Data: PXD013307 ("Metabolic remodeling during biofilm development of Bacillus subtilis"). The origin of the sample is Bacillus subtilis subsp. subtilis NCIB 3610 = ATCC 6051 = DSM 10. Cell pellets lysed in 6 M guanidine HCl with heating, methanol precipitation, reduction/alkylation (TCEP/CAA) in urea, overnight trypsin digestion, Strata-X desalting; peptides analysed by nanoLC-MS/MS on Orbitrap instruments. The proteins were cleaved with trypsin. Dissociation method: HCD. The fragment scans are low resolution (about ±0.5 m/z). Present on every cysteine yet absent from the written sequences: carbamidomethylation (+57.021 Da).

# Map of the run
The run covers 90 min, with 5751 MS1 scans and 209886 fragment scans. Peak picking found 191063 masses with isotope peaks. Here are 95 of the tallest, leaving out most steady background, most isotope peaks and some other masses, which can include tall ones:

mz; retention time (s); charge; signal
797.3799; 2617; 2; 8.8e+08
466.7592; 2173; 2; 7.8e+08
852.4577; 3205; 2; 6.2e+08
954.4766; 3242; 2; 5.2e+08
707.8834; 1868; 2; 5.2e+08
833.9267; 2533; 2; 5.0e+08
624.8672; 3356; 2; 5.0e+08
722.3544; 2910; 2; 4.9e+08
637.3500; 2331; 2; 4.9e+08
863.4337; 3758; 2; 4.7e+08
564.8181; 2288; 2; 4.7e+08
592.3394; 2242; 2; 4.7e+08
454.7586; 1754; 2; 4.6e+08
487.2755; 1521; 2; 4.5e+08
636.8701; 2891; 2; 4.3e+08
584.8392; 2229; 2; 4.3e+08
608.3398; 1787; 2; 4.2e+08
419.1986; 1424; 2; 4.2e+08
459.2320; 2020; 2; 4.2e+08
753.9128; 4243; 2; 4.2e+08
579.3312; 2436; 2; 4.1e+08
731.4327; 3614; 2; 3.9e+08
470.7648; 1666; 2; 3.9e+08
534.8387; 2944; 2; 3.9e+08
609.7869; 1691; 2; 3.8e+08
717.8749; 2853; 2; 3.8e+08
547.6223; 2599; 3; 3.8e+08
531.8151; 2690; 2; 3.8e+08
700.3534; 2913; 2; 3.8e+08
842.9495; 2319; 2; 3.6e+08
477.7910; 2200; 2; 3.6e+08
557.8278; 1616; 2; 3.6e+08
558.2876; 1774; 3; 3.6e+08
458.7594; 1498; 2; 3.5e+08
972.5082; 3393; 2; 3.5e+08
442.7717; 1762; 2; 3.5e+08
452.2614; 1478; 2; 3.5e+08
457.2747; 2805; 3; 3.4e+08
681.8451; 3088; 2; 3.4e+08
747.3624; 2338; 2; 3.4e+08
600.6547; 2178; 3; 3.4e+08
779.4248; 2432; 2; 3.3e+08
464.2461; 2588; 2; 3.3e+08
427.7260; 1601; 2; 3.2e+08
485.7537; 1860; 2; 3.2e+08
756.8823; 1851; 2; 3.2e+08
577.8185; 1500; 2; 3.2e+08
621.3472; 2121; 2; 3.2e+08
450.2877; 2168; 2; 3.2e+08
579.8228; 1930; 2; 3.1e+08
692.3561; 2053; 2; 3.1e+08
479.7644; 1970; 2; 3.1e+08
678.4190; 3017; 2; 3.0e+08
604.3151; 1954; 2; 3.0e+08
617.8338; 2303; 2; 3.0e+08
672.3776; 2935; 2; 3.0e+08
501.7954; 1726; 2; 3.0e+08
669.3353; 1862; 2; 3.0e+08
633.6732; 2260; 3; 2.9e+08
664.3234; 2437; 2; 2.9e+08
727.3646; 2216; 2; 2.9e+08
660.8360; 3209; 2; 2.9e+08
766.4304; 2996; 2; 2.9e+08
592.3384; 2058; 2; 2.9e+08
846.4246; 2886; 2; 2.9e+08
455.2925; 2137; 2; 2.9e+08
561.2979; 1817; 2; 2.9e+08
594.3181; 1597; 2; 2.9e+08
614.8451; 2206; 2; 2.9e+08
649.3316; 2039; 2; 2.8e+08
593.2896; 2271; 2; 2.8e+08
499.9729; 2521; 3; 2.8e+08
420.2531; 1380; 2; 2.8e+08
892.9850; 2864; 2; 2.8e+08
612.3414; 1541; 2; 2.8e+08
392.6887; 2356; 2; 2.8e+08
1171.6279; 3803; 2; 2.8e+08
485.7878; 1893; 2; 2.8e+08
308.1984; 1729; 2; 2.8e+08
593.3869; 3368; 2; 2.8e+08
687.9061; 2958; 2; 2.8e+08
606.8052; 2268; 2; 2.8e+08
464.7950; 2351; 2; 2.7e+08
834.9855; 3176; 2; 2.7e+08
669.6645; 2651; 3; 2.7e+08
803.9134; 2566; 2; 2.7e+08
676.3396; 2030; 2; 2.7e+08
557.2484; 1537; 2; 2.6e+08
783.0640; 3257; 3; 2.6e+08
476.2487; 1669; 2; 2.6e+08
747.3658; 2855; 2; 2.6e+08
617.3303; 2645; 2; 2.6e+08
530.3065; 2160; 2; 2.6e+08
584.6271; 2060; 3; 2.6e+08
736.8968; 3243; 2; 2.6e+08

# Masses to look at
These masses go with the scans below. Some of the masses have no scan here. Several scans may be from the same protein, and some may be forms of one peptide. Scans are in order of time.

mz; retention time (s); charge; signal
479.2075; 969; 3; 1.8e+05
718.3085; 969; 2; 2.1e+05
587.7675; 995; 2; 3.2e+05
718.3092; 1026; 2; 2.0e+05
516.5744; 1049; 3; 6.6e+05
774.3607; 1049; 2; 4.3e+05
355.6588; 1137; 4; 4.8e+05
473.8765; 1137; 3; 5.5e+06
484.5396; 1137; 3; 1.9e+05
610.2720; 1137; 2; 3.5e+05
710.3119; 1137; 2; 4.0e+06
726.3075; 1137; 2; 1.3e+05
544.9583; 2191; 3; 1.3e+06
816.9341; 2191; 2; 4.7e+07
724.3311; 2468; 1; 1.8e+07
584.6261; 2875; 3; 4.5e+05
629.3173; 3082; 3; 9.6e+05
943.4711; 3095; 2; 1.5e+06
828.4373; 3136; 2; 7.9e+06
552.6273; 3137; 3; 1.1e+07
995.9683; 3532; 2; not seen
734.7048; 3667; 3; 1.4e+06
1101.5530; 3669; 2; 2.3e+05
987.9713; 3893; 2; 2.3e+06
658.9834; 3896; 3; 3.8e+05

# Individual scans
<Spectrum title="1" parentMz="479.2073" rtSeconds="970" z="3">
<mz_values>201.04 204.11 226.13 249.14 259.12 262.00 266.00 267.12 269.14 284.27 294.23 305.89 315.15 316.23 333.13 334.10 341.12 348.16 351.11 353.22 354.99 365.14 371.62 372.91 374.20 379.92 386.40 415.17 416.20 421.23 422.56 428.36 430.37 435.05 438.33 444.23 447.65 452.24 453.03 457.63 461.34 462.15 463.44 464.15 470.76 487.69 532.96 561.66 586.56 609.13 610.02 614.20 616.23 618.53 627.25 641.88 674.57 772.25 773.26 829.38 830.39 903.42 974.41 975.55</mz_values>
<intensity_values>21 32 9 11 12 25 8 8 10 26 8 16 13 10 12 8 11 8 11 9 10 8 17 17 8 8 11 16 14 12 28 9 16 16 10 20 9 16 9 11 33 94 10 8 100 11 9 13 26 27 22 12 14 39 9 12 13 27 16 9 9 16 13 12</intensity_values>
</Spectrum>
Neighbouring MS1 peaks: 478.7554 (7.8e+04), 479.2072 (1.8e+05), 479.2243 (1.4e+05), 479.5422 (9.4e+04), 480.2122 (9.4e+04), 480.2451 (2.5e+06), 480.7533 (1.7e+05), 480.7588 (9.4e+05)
Likeliest peptide: AENM[+15.9949]AMYSTHHK - very high, 99%
Source protein: Ferredoxin--NADP reductase 1 (ycgT, O31475)
Matched peaks: b2 201.04, y2-H2O 266.00, y2-NH3 or b5++ 267.12, y2 284.27, b3 315.15, y3 421.23, y7++ 452.24, b8++ 457.63, b4 462.15, y8++ 487.69, y10++ 618.53, y6 772.25, y6 13C 773.26, y7 903.42, y8 974.41

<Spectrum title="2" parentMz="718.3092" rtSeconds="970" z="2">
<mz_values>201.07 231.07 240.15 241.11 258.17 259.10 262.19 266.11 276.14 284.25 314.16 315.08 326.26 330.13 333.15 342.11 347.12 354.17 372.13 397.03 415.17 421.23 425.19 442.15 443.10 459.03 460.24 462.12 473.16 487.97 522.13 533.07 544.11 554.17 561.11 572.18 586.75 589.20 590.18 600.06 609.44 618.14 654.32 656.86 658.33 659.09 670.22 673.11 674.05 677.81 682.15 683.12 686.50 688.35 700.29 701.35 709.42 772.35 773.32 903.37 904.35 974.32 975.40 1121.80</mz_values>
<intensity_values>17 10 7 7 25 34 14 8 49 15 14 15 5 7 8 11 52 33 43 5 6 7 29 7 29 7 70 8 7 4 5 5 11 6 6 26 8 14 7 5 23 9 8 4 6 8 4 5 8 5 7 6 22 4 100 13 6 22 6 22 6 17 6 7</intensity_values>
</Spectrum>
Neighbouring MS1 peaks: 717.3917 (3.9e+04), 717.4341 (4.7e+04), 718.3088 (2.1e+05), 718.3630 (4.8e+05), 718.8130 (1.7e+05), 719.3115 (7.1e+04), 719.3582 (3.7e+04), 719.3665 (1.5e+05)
The same neutral mass as scan 1, at another charge and at about the same time. The peaks in common include scan 1's b2, b3, b4, y2, y3, y6, y7 and y8.
Likeliest peptide: AENM[+15.9949]AMYSTHHK - very high, 99%
Source protein: Ferredoxin--NADP reductase 1 (ycgT, O31475)
Matched peaks: b2 201.07, y2-H2O 266.11, y2 284.25, b3 315.08, y3 421.23, b4 462.12, y4 522.13, b5 533.07, y10-H2O++ or y5 609.44, precursor-H2O++ 709.42, y6 772.35, y6 13C 773.32, y7 903.37, y7 13C 904.35, y8 974.32, y8 13C 975.40

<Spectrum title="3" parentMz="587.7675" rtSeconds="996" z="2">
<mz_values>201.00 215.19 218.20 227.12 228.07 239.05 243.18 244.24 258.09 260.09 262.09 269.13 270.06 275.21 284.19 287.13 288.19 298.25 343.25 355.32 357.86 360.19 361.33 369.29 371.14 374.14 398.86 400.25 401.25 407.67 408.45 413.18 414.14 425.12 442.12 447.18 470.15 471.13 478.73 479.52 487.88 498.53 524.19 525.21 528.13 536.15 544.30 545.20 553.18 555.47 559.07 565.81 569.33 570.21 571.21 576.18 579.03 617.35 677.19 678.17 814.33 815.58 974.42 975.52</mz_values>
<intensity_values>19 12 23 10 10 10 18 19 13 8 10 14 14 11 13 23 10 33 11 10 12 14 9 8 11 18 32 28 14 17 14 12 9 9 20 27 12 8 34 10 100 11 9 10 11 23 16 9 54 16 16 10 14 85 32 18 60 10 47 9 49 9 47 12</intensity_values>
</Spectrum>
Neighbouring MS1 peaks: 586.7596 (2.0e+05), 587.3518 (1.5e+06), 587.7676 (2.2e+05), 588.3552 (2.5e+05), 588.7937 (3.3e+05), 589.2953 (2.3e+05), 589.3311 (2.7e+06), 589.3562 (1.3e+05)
Likeliest peptide: TVCHTESGQR - very high, 99%
Source protein: Ferredoxin--NADP reductase 1 (ycgT, O31475)
Matched peaks: b2 201.00, y3 360.19, y7++ 407.67, y4 447.18, a4 470.15, y8++ 487.88, y5 576.18, precursor-H2O++ 579.03, y6 677.19, y6 13C 678.17, y7 814.33, y8 974.42, y8 13C 975.52

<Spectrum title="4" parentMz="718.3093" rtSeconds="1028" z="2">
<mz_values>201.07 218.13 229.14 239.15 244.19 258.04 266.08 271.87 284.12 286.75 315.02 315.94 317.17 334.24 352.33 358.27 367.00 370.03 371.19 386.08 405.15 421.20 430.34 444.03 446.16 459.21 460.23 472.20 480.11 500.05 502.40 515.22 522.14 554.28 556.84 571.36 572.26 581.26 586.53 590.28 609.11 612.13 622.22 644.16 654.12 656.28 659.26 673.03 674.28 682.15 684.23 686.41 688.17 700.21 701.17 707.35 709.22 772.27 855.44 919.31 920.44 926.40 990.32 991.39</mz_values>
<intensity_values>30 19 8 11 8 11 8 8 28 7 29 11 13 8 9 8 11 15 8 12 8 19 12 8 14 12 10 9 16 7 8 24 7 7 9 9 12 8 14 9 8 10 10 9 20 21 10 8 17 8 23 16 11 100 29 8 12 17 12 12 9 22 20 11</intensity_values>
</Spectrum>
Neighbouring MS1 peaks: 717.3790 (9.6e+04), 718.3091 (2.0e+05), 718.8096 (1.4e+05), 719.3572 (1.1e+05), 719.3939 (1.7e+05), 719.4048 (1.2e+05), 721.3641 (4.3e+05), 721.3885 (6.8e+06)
Same precursor as scan 2. A modification may sit on another residue here, which would move the fragments between the two sites. Recurring here: that scan's b2, b3, y2, y3, y4 and y6.
Likeliest peptide: AENMAM[+15.9949]YSTHHK - very high, 99%
Source protein: Ferredoxin--NADP reductase 1 (ycgT, O31475)
Matched peaks: b2 201.07, y2-H2O 266.08, y2 284.12, b3 315.02, y3 421.20, b4 446.16, b5-NH3 500.05, y4 522.14, precursor-H2O++ 709.22, y6 772.27, y7 919.31, y7 13C 920.44, y8 990.32, y8 13C 991.39

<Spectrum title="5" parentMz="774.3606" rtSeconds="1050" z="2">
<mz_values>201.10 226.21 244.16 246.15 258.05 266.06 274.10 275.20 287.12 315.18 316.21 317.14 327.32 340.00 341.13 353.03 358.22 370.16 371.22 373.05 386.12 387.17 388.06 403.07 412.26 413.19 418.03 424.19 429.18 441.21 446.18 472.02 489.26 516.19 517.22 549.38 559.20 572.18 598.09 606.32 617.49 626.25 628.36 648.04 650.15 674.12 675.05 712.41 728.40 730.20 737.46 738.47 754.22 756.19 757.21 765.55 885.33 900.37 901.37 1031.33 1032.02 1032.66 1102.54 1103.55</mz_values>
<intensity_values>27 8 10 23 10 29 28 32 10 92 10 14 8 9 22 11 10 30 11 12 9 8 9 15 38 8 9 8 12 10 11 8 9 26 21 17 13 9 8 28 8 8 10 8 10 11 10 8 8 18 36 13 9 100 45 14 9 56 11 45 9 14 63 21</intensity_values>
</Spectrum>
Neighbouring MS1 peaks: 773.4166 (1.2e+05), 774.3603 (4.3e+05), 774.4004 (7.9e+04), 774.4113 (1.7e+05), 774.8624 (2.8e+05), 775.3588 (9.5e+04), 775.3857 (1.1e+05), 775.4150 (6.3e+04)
Compared with scan 4, this peptide measures about 112.10 Da heavier. Recurring here: that scan's b2, b3 and b4. Shifted by that mass: scan 4's y7 to 1031.33 (y8 here), y8 to 1102.54 (y9 here).
Likeliest peptide: AENMAMYSTHHKK - very high, 99%
Source protein: Ferredoxin--NADP reductase 1 (ycgT, O31475)
Matched peaks: b2 201.10, y2 275.20, a3 287.12, b3 315.18, y3 412.26, y3 13C 413.19, b4-NH3 429.18, b4 446.18, a5 489.26, b5 517.22, y4 549.38, y10++ 617.49, y6 737.46, y6 13C 738.47, precursor-H2O++ 765.55, y7 900.37, y7 13C 901.37, y8 1031.33, y9 1102.54, y9 13C 1103.55

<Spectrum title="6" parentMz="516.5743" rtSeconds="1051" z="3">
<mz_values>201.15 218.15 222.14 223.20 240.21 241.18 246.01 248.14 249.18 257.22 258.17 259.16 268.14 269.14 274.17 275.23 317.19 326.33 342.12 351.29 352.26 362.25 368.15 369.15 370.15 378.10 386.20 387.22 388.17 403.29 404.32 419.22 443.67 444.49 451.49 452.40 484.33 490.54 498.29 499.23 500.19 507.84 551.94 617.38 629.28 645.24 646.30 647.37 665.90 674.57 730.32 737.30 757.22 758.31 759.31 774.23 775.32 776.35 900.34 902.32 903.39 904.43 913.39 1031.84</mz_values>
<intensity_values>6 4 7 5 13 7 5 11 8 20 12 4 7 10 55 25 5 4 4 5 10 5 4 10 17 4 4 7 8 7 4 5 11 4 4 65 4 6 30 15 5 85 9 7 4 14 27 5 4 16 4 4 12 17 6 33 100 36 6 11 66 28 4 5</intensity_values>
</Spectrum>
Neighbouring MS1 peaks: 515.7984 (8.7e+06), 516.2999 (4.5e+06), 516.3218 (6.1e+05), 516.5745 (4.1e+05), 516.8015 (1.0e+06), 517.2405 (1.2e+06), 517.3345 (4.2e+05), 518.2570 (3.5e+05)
Same neutral mass as scan 5, in a different charge state and at about the same time. Recurring here: scan 5's b2, y6, y7 and y10++.
Likeliest peptide: AENMAMYSTHHKK - very high, 99%
Source protein: Ferredoxin--NADP reductase 1 (ycgT, O31475)
Matched peaks: b2 201.15, y2-H2O 257.22, y6++ 369.15, y9++ 551.94, y10++ 617.38, y11++ 674.57, y6 737.30, y7 900.34

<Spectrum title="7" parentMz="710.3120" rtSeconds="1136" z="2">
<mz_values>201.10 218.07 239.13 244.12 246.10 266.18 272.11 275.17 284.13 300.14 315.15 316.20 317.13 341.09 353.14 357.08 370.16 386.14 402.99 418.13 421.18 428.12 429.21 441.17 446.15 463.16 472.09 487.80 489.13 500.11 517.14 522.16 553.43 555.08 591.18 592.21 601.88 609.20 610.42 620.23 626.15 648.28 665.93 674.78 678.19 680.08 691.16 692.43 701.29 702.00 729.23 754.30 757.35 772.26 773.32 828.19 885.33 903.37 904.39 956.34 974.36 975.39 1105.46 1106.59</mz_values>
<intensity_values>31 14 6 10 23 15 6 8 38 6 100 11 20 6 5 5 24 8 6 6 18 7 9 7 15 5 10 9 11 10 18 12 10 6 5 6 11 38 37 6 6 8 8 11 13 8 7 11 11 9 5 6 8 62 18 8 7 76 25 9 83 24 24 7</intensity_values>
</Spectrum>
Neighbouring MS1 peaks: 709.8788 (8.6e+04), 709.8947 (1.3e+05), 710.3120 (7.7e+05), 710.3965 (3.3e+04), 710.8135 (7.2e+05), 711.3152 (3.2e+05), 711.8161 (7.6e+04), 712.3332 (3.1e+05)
Against scan 1, this peptide measures about 15.99 Da lighter. Recurring here: scan 1's b2, b3, y2, y3, y6, y7, y8 and y8++. Moved by the same mass: that scan's b4 to 446.15.
Likeliest peptide: AENMAMYSTHHK - very high, 99%
Source protein: Ferredoxin--NADP reductase 1 (ycgT, O31475)
Matched peaks: b2 201.10, y2-H2O 266.18, y2 284.13, b3 315.15, a4 418.13, y3 421.18, b4-H2O 428.12, b4-NH3 429.21, b4 446.15, y8++ 487.80, a5 489.13, b5-NH3 500.11, b5 517.14, y4 522.16, y9++ 553.43, y5-H2O 591.18, y5-NH3 592.21, y5 609.20, a6 620.23, b6 648.28, y11-H2O++ 665.93, y11++ 674.78, precursor-H2O++ 701.29, y6-H2O 754.30, y6 772.26, y6 13C 773.32, y7-H2O 885.33, y7 903.37, y7 13C 904.39, y8 974.36, y8 13C 975.39, y9 1105.46, y9 13C 1106.59

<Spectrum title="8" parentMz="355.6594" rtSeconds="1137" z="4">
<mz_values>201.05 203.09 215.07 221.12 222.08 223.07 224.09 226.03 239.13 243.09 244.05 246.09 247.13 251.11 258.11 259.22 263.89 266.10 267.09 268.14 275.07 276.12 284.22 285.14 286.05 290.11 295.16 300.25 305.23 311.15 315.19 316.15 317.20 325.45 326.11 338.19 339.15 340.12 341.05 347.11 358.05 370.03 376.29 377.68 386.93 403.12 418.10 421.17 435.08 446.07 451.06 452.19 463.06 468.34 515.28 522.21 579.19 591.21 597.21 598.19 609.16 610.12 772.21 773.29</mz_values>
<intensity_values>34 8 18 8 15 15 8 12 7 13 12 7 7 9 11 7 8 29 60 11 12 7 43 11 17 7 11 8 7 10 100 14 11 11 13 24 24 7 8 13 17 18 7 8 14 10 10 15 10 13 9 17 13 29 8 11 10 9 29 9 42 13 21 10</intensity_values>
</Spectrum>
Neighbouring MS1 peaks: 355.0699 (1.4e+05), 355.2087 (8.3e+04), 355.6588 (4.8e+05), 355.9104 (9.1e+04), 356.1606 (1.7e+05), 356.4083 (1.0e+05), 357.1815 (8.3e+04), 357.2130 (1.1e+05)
Same neutral mass as scan 7, at another charge and at about the same time. Recurring here: that scan's b2, b3, b4, y2, y3, y4, y5 and y6.
Likeliest peptide: AENMAMYSTHHK - very high, 99%
Source protein: Ferredoxin--NADP reductase 1 (ycgT, O31475)
Matched peaks: b2 201.05, y2-H2O 266.10, y2-NH3 267.09, y2 284.22, y5++ 305.23, b3 315.19, y6-H2O++ 377.68, y6++ 386.93, y3 421.17, b4 446.07, y7++ 452.19, y4 522.21, y5 609.16, y5 13C 610.12, y6 772.21, y6 13C 773.29

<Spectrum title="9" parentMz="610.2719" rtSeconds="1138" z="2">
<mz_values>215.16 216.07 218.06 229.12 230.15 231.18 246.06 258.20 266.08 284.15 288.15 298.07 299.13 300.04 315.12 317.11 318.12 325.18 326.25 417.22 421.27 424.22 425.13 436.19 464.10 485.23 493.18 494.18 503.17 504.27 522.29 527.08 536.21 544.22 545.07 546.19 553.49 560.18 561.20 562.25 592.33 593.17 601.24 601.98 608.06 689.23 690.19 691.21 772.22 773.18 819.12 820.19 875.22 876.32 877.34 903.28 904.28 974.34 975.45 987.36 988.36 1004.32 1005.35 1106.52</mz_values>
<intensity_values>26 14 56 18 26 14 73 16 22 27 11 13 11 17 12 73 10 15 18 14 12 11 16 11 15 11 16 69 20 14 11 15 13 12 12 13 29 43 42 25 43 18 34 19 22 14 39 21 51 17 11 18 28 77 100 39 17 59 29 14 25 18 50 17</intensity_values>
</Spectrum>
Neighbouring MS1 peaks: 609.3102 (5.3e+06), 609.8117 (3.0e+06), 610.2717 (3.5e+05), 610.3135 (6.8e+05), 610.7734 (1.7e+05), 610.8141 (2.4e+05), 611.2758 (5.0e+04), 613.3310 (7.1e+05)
Against scan 8, the neutral mass is about 200.08 Da lighter. The peaks in common include that scan's y2, y3, y4 and y6. Shifted by that mass: that scan's b4 to 246.06 (b2 here).
Likeliest peptide: NMAMYSTHHK - very high, 99%
Source protein: Ferredoxin--NADP reductase 1 (ycgT, O31475)
Matched peaks: a2 218.06, b2 246.06, y2-H2O 266.08, y2 284.15, b3-NH3 300.04, b3 317.11, y3 421.27, y4 522.29, precursor-H2O++ 601.24, y6 772.22, y6 13C 773.18, y7 903.28, y7 13C 904.28, y8 974.34, y8 13C 975.45

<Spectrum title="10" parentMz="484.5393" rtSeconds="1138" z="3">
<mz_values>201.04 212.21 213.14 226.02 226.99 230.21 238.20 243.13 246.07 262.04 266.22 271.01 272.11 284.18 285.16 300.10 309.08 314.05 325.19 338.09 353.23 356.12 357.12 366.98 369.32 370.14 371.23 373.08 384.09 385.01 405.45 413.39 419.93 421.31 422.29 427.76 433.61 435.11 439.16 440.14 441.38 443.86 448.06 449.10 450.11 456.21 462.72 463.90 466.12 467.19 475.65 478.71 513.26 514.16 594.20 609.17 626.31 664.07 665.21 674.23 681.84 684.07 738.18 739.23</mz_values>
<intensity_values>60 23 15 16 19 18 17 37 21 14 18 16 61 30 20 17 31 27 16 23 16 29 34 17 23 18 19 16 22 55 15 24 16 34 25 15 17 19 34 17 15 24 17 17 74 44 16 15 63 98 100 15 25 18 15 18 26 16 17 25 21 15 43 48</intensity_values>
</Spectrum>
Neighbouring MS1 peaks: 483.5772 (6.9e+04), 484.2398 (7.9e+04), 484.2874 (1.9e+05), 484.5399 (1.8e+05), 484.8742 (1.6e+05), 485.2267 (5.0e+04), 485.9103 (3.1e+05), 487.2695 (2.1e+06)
Relative to scan 4, this peptide measures about 15.99 Da heavier. Recurring here: scan 4's b2, y2 and y3.
Likeliest peptide: AENM[+15.9949]AM[+15.9949]YSTHHK - high, 90%
Source protein: Ferredoxin--NADP reductase 1 (ycgT, O31475)
Matched peaks: b2 201.04, y2 284.18, y3 421.31, b8++ 466.12, precursor-H2O+++ 478.71, y5 609.17, y10++ 626.31

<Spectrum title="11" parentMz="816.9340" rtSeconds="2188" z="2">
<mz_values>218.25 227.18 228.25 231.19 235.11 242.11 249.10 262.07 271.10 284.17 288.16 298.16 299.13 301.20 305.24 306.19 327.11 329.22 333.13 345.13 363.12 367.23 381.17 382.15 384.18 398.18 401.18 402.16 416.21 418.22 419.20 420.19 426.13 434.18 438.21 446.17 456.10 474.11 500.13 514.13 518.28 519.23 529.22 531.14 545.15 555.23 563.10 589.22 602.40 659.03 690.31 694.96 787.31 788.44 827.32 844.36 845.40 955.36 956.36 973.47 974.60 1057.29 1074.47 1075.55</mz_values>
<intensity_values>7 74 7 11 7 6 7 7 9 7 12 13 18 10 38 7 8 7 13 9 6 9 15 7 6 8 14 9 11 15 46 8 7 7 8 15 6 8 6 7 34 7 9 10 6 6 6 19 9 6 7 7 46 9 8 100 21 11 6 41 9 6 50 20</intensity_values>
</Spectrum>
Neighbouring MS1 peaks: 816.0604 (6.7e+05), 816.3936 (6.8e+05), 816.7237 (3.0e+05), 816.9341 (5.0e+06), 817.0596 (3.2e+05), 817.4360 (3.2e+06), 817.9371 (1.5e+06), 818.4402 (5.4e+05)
Likeliest peptide: LIAGGFTEGPTAVNSAK - very high, 99%
Source protein: Ferredoxin--NADP reductase 1 (ycgT, O31475)
Matched peaks: y2 218.25, b2 227.18, y3-NH3 288.16, b3 298.16, y3 305.24, a4 327.11, a5 384.18, y4-H2O 401.18, y4 419.20, y4 13C 420.19, y5 518.28, y5 13C 519.23, y6 589.22, y12-H2O++ 602.40, y7 690.31, y8 787.31, y8 13C 788.44, y9-NH3 827.32, y9 844.36, y9 13C 845.40, y10-H2O 955.36, y10 973.47, y10 13C 974.60, y11 1074.47, y11 13C 1075.55

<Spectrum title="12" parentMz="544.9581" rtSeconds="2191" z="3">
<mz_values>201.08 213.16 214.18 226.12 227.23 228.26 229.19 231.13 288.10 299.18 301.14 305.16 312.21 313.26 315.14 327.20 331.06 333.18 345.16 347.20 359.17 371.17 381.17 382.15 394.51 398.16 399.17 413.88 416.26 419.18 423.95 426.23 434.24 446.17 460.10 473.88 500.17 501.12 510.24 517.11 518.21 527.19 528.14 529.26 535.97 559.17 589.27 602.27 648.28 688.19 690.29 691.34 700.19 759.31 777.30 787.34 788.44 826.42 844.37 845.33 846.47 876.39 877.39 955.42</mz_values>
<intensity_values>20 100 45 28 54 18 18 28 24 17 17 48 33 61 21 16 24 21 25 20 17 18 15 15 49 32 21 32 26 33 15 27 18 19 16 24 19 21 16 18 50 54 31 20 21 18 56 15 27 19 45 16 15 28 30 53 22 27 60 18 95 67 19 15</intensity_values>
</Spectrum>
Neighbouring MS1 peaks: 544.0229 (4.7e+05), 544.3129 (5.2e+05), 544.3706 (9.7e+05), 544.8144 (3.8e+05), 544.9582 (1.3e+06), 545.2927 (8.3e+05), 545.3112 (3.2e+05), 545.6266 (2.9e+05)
Same neutral mass as scan 11, at another charge and at about the same time. Recurring here: that scan's b2, y3, y4, y5, y6, y7, y8 and y9.
Likeliest peptide: LIAGGFTEGPTAVNSAK - very high, 99%
Source protein: Ferredoxin--NADP reductase 1 (ycgT, O31475)
Matched peaks: y2-NH3 201.08, b2 227.23, y3-NH3 288.10, y3 305.16, a4 327.20, y8++ 394.51, y4 419.18, b9++ 423.95, y5 518.21, b6 559.17, y6 589.27, y7 690.29, y7 13C 691.34, y8 787.34, y8 13C 788.44, y9 844.37, y9 13C 845.33, b9 846.47

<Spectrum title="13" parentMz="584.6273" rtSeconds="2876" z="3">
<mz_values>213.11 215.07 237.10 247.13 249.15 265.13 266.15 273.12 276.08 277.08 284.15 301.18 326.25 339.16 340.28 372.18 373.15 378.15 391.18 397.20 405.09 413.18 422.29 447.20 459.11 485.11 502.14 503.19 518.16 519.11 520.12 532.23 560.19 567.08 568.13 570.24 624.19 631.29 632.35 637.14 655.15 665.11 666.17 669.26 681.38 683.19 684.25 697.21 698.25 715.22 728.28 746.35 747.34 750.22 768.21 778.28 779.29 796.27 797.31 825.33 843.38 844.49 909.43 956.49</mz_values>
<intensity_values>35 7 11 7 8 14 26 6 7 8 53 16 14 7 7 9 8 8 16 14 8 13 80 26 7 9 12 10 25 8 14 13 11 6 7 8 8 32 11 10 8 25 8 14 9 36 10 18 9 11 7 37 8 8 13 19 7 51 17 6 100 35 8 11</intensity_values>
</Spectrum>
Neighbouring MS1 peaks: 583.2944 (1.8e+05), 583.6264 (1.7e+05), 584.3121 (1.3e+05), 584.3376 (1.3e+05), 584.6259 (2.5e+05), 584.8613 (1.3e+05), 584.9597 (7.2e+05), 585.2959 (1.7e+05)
Likeliest peptide: no confident match

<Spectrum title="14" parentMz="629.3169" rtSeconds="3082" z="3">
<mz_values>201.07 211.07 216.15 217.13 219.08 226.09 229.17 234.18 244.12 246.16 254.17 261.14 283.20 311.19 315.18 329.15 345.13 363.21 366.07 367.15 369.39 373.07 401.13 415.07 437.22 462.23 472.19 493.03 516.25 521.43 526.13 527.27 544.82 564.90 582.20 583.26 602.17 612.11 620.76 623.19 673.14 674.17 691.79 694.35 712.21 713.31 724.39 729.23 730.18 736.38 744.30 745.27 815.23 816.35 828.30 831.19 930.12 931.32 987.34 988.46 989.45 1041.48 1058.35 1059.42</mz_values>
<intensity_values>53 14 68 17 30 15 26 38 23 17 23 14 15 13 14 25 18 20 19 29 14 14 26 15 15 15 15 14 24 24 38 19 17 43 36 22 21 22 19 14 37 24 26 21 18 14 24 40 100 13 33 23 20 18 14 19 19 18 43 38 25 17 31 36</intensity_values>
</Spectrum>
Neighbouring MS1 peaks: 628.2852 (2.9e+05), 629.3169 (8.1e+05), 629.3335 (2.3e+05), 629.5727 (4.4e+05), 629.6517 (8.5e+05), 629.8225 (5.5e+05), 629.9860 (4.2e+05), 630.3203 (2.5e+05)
Likeliest peptide: TNLPGVFVAGDAAFYESK - very high, 99%
Source protein: Ferredoxin--NADP reductase 1 (ycgT, O31475)
Matched peaks: b2 216.15, y2 234.18, b3 329.15, y3-H2O 345.13, y3 363.21, y4 526.13, b6 582.20, y5 673.14, b7-NH3 712.21, b7 729.23, y6 744.30, y7 815.23, b8 828.30, y8 930.12, y9 987.34, y10 1058.35

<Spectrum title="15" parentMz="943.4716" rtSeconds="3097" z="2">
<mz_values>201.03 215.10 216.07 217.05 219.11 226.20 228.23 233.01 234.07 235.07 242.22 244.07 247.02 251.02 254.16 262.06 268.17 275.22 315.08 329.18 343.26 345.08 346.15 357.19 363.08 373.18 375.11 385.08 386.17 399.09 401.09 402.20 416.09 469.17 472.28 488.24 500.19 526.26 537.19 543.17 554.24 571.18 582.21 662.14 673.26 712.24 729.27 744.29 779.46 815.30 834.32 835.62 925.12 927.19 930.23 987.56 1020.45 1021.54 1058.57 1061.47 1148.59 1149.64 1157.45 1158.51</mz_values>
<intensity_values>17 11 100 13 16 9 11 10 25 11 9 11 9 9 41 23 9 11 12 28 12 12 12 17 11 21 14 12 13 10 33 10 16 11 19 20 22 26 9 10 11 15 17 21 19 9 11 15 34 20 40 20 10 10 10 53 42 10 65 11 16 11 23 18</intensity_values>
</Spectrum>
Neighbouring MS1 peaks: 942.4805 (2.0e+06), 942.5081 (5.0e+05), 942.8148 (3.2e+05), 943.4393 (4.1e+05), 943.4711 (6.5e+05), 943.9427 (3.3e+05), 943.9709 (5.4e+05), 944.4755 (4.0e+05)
The same neutral mass as scan 14, in a different charge state and at about the same time. Shared peaks include that scan's y3, y4, y5, y6, y7, y8, y9 and y10.
Likeliest peptide: TNLPGVFVAGDAAFYESK - very high, 99%
Source protein: Ferredoxin--NADP reductase 1 (ycgT, O31475)
Matched peaks: b2 216.07, y2 234.07, b3 329.18, y3-H2O 345.08, y3-NH3 346.15, y3 363.08, y4 526.26, a6 554.24, b6 582.21, y5 673.26, b7-NH3 712.24, b7 729.27, y6 744.29, y15++ 779.46, y7 815.30, y8 930.23, y9 987.56, y10 1058.57, y11 1157.45, y11 13C 1158.51

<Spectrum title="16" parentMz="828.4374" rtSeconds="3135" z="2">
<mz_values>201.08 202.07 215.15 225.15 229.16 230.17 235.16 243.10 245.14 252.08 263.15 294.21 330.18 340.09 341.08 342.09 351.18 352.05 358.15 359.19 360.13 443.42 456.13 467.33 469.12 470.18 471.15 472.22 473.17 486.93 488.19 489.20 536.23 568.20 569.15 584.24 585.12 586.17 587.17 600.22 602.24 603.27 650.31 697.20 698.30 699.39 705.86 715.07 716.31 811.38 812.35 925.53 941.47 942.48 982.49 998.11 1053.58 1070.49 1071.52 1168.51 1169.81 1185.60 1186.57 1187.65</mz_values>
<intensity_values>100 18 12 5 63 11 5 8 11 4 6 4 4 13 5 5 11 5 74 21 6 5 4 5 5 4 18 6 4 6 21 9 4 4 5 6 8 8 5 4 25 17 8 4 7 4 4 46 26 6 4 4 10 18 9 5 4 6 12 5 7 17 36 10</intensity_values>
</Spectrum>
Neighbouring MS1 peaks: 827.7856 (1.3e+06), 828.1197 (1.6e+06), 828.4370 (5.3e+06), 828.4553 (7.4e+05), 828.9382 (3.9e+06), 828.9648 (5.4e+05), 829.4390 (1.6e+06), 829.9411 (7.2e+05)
Likeliest peptide: DIEIDELIINHGFK - very high, 99%
Source protein: Ferredoxin--NADP reductase 1 (ycgT, O31475)
Matched peaks: a2 201.08, b2 229.16, y2 294.21, a3 330.18, b3-H2O 340.09, y3 351.18, b3 358.15, b3 13C 359.19, b4 471.15, b4 13C 472.22, y4 488.19, y4 13C 489.20, b5-H2O 568.20, b5-NH3 569.15, y5-NH3 585.12, b5 586.17, y5 602.24, y6-NH3 698.30, y6-NH3 13C 699.39, b6 715.07, y7-NH3 811.38, y8 or b8 941.47, y9-NH3 1053.58, y9 1070.49, y10 1185.60

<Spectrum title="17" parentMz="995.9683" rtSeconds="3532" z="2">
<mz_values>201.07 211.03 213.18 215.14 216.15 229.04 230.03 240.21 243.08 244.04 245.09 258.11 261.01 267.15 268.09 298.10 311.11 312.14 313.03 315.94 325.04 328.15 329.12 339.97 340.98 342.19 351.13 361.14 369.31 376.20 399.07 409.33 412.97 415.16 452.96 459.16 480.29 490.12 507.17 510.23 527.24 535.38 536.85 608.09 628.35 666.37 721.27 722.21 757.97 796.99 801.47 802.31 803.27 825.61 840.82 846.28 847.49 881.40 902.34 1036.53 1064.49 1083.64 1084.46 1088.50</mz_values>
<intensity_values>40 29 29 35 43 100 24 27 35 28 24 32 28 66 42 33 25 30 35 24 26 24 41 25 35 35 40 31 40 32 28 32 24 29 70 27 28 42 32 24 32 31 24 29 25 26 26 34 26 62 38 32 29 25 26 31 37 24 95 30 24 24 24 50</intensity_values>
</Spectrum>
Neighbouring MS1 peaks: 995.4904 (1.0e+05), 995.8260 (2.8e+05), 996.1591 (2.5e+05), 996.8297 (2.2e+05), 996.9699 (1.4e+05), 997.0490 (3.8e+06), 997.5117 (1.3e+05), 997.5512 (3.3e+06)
Likeliest peptide: IDLGPMM[+15.9949]EWGLEIEEGR - low, 50% or IDLGPM[+15.9949]MEWGLEIEEGR - low, 40%
These differ only in where the modification sits.
Source protein: Ferredoxin--NADP reductase 1 (ycgT, O31475)
Matched peaks (first sequence): a2 201.07, b2-H2O 211.03, b2 229.04, b3 342.19, y3 361.14, b4 399.07, y4 490.12, y13++ 796.99, y8 902.34, y9 1088.50

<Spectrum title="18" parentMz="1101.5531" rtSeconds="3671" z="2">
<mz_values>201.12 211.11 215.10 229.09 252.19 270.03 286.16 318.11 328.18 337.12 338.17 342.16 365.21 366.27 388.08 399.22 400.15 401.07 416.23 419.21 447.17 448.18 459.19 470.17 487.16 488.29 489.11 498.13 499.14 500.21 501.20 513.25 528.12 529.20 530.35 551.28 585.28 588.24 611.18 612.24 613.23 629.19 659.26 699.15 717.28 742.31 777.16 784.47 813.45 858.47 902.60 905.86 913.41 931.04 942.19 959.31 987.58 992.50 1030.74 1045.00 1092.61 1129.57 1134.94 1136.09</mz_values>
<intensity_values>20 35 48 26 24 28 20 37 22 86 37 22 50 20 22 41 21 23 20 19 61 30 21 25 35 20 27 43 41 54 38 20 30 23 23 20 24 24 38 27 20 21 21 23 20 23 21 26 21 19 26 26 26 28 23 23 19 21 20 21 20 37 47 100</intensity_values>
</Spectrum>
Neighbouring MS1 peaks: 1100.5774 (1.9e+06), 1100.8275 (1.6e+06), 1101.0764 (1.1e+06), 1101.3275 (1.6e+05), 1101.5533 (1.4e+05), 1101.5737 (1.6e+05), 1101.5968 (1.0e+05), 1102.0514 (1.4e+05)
Likeliest peptide: IDLGPMMEWGLEIEEGRVK - very high, 99%
Source protein: Ferredoxin--NADP reductase 1 (ycgT, O31475)
Matched peaks: a2 201.12, b2-H2O 211.11, b2 229.09, b3 342.16, b4 399.22, y4 459.19, y5 588.24, y6 717.28, y7-NH3 813.45, y15++ 902.60, y16++ 931.04, y8 959.31, y17++ 987.58, y18++ 1045.00, precursor-H2O++ 1092.61, y10 1129.57

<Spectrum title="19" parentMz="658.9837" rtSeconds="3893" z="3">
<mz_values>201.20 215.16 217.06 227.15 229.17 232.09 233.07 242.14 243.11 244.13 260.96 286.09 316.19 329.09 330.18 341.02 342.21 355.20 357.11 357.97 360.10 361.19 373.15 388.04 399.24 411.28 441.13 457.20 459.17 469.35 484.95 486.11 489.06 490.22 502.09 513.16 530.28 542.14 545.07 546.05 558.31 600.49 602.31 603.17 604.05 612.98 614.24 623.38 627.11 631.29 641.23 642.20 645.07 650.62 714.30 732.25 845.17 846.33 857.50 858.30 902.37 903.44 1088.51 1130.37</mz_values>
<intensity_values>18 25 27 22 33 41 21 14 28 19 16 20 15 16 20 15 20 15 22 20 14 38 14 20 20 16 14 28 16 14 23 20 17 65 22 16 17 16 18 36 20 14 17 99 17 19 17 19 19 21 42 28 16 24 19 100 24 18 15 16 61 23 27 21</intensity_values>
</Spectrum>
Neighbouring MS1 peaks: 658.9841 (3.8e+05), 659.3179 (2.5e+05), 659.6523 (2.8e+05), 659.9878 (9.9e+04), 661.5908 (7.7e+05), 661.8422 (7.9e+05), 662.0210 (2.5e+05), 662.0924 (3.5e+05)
Compared with scan 18, the neutral mass is about 227.16 Da lighter. Recurring here: scan 18's b2, b3 and b4. Moved by the same mass: that scan's y4 to 232.09 (y2 here), y5 to 361.19 (y3 here), y6 to 490.22 (y4 here), y8 to 732.25 (y6 here), y10 to 902.37 (y8 here).
Likeliest peptide: IDLGPMMEWGLEIEEGR - very high, 99%
Source protein: Ferredoxin--NADP reductase 1 (ycgT, O31475)
Matched peaks: b2 229.17, y2 232.09, b3 342.21, y3 361.19, b4 399.24, y4 490.22, y9++ 545.07, y5 603.17, y5 13C 604.05, b6 627.11, y6-H2O 714.30, y6 732.25, y8 902.37, y8 13C 903.44, y9 1088.51, b10 1130.37

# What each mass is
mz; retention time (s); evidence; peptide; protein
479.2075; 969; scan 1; AENM[+15.9949]AMYSTHHK; ycgT
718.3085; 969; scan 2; AENM[+15.9949]AMYSTHHK; ycgT
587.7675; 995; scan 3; TVCHTESGQR; ycgT
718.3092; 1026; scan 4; AENMAM[+15.9949]YSTHHK; ycgT
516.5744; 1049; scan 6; AENMAMYSTHHKK; ycgT
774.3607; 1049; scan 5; AENMAMYSTHHKK; ycgT
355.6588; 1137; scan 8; AENMAMYSTHHK; ycgT
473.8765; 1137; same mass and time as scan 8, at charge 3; AENMAMYSTHHK; ycgT
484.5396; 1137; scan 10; AENM[+15.9949]AM[+15.9949]YSTHHK; ycgT
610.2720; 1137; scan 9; NMAMYSTHHK; ycgT
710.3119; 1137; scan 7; AENMAMYSTHHK; ycgT
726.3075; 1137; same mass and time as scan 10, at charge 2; AENM[+15.9949]AM[+15.9949]YSTHHK; ycgT
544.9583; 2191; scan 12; LIAGGFTEGPTAVNSAK; ycgT
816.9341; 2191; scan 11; LIAGGFTEGPTAVNSAK; ycgT
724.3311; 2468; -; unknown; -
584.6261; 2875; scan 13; unknown; -
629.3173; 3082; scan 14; TNLPGVFVAGDAAFYESK; ycgT
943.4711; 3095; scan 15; TNLPGVFVAGDAAFYESK; ycgT
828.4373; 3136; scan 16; DIEIDELIINHGFK; ycgT
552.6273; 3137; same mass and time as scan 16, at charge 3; DIEIDELIINHGFK; ycgT
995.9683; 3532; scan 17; IDLGPMM[+15.9949]EWGLEIEEGR (site uncertain); ycgT
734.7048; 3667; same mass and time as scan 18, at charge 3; IDLGPMMEWGLEIEEGRVK; ycgT
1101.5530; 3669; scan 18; IDLGPMMEWGLEIEEGRVK; ycgT
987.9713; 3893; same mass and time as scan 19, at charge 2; IDLGPMMEWGLEIEEGR; ycgT
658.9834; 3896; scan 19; IDLGPMMEWGLEIEEGR; ycgT

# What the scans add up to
- Scans 1, 2, 3, 4, 5, 6, 7, 8, 9, 10, 11, 12, 14, 15, 16, 17, 18 and 19: 9 peptides of Ferredoxin--NADP reductase 1 (ycgT, O31475). These scans cover residues 227-236, 238-270, 277-294, 297-313 and 320-332 of its 336 residues.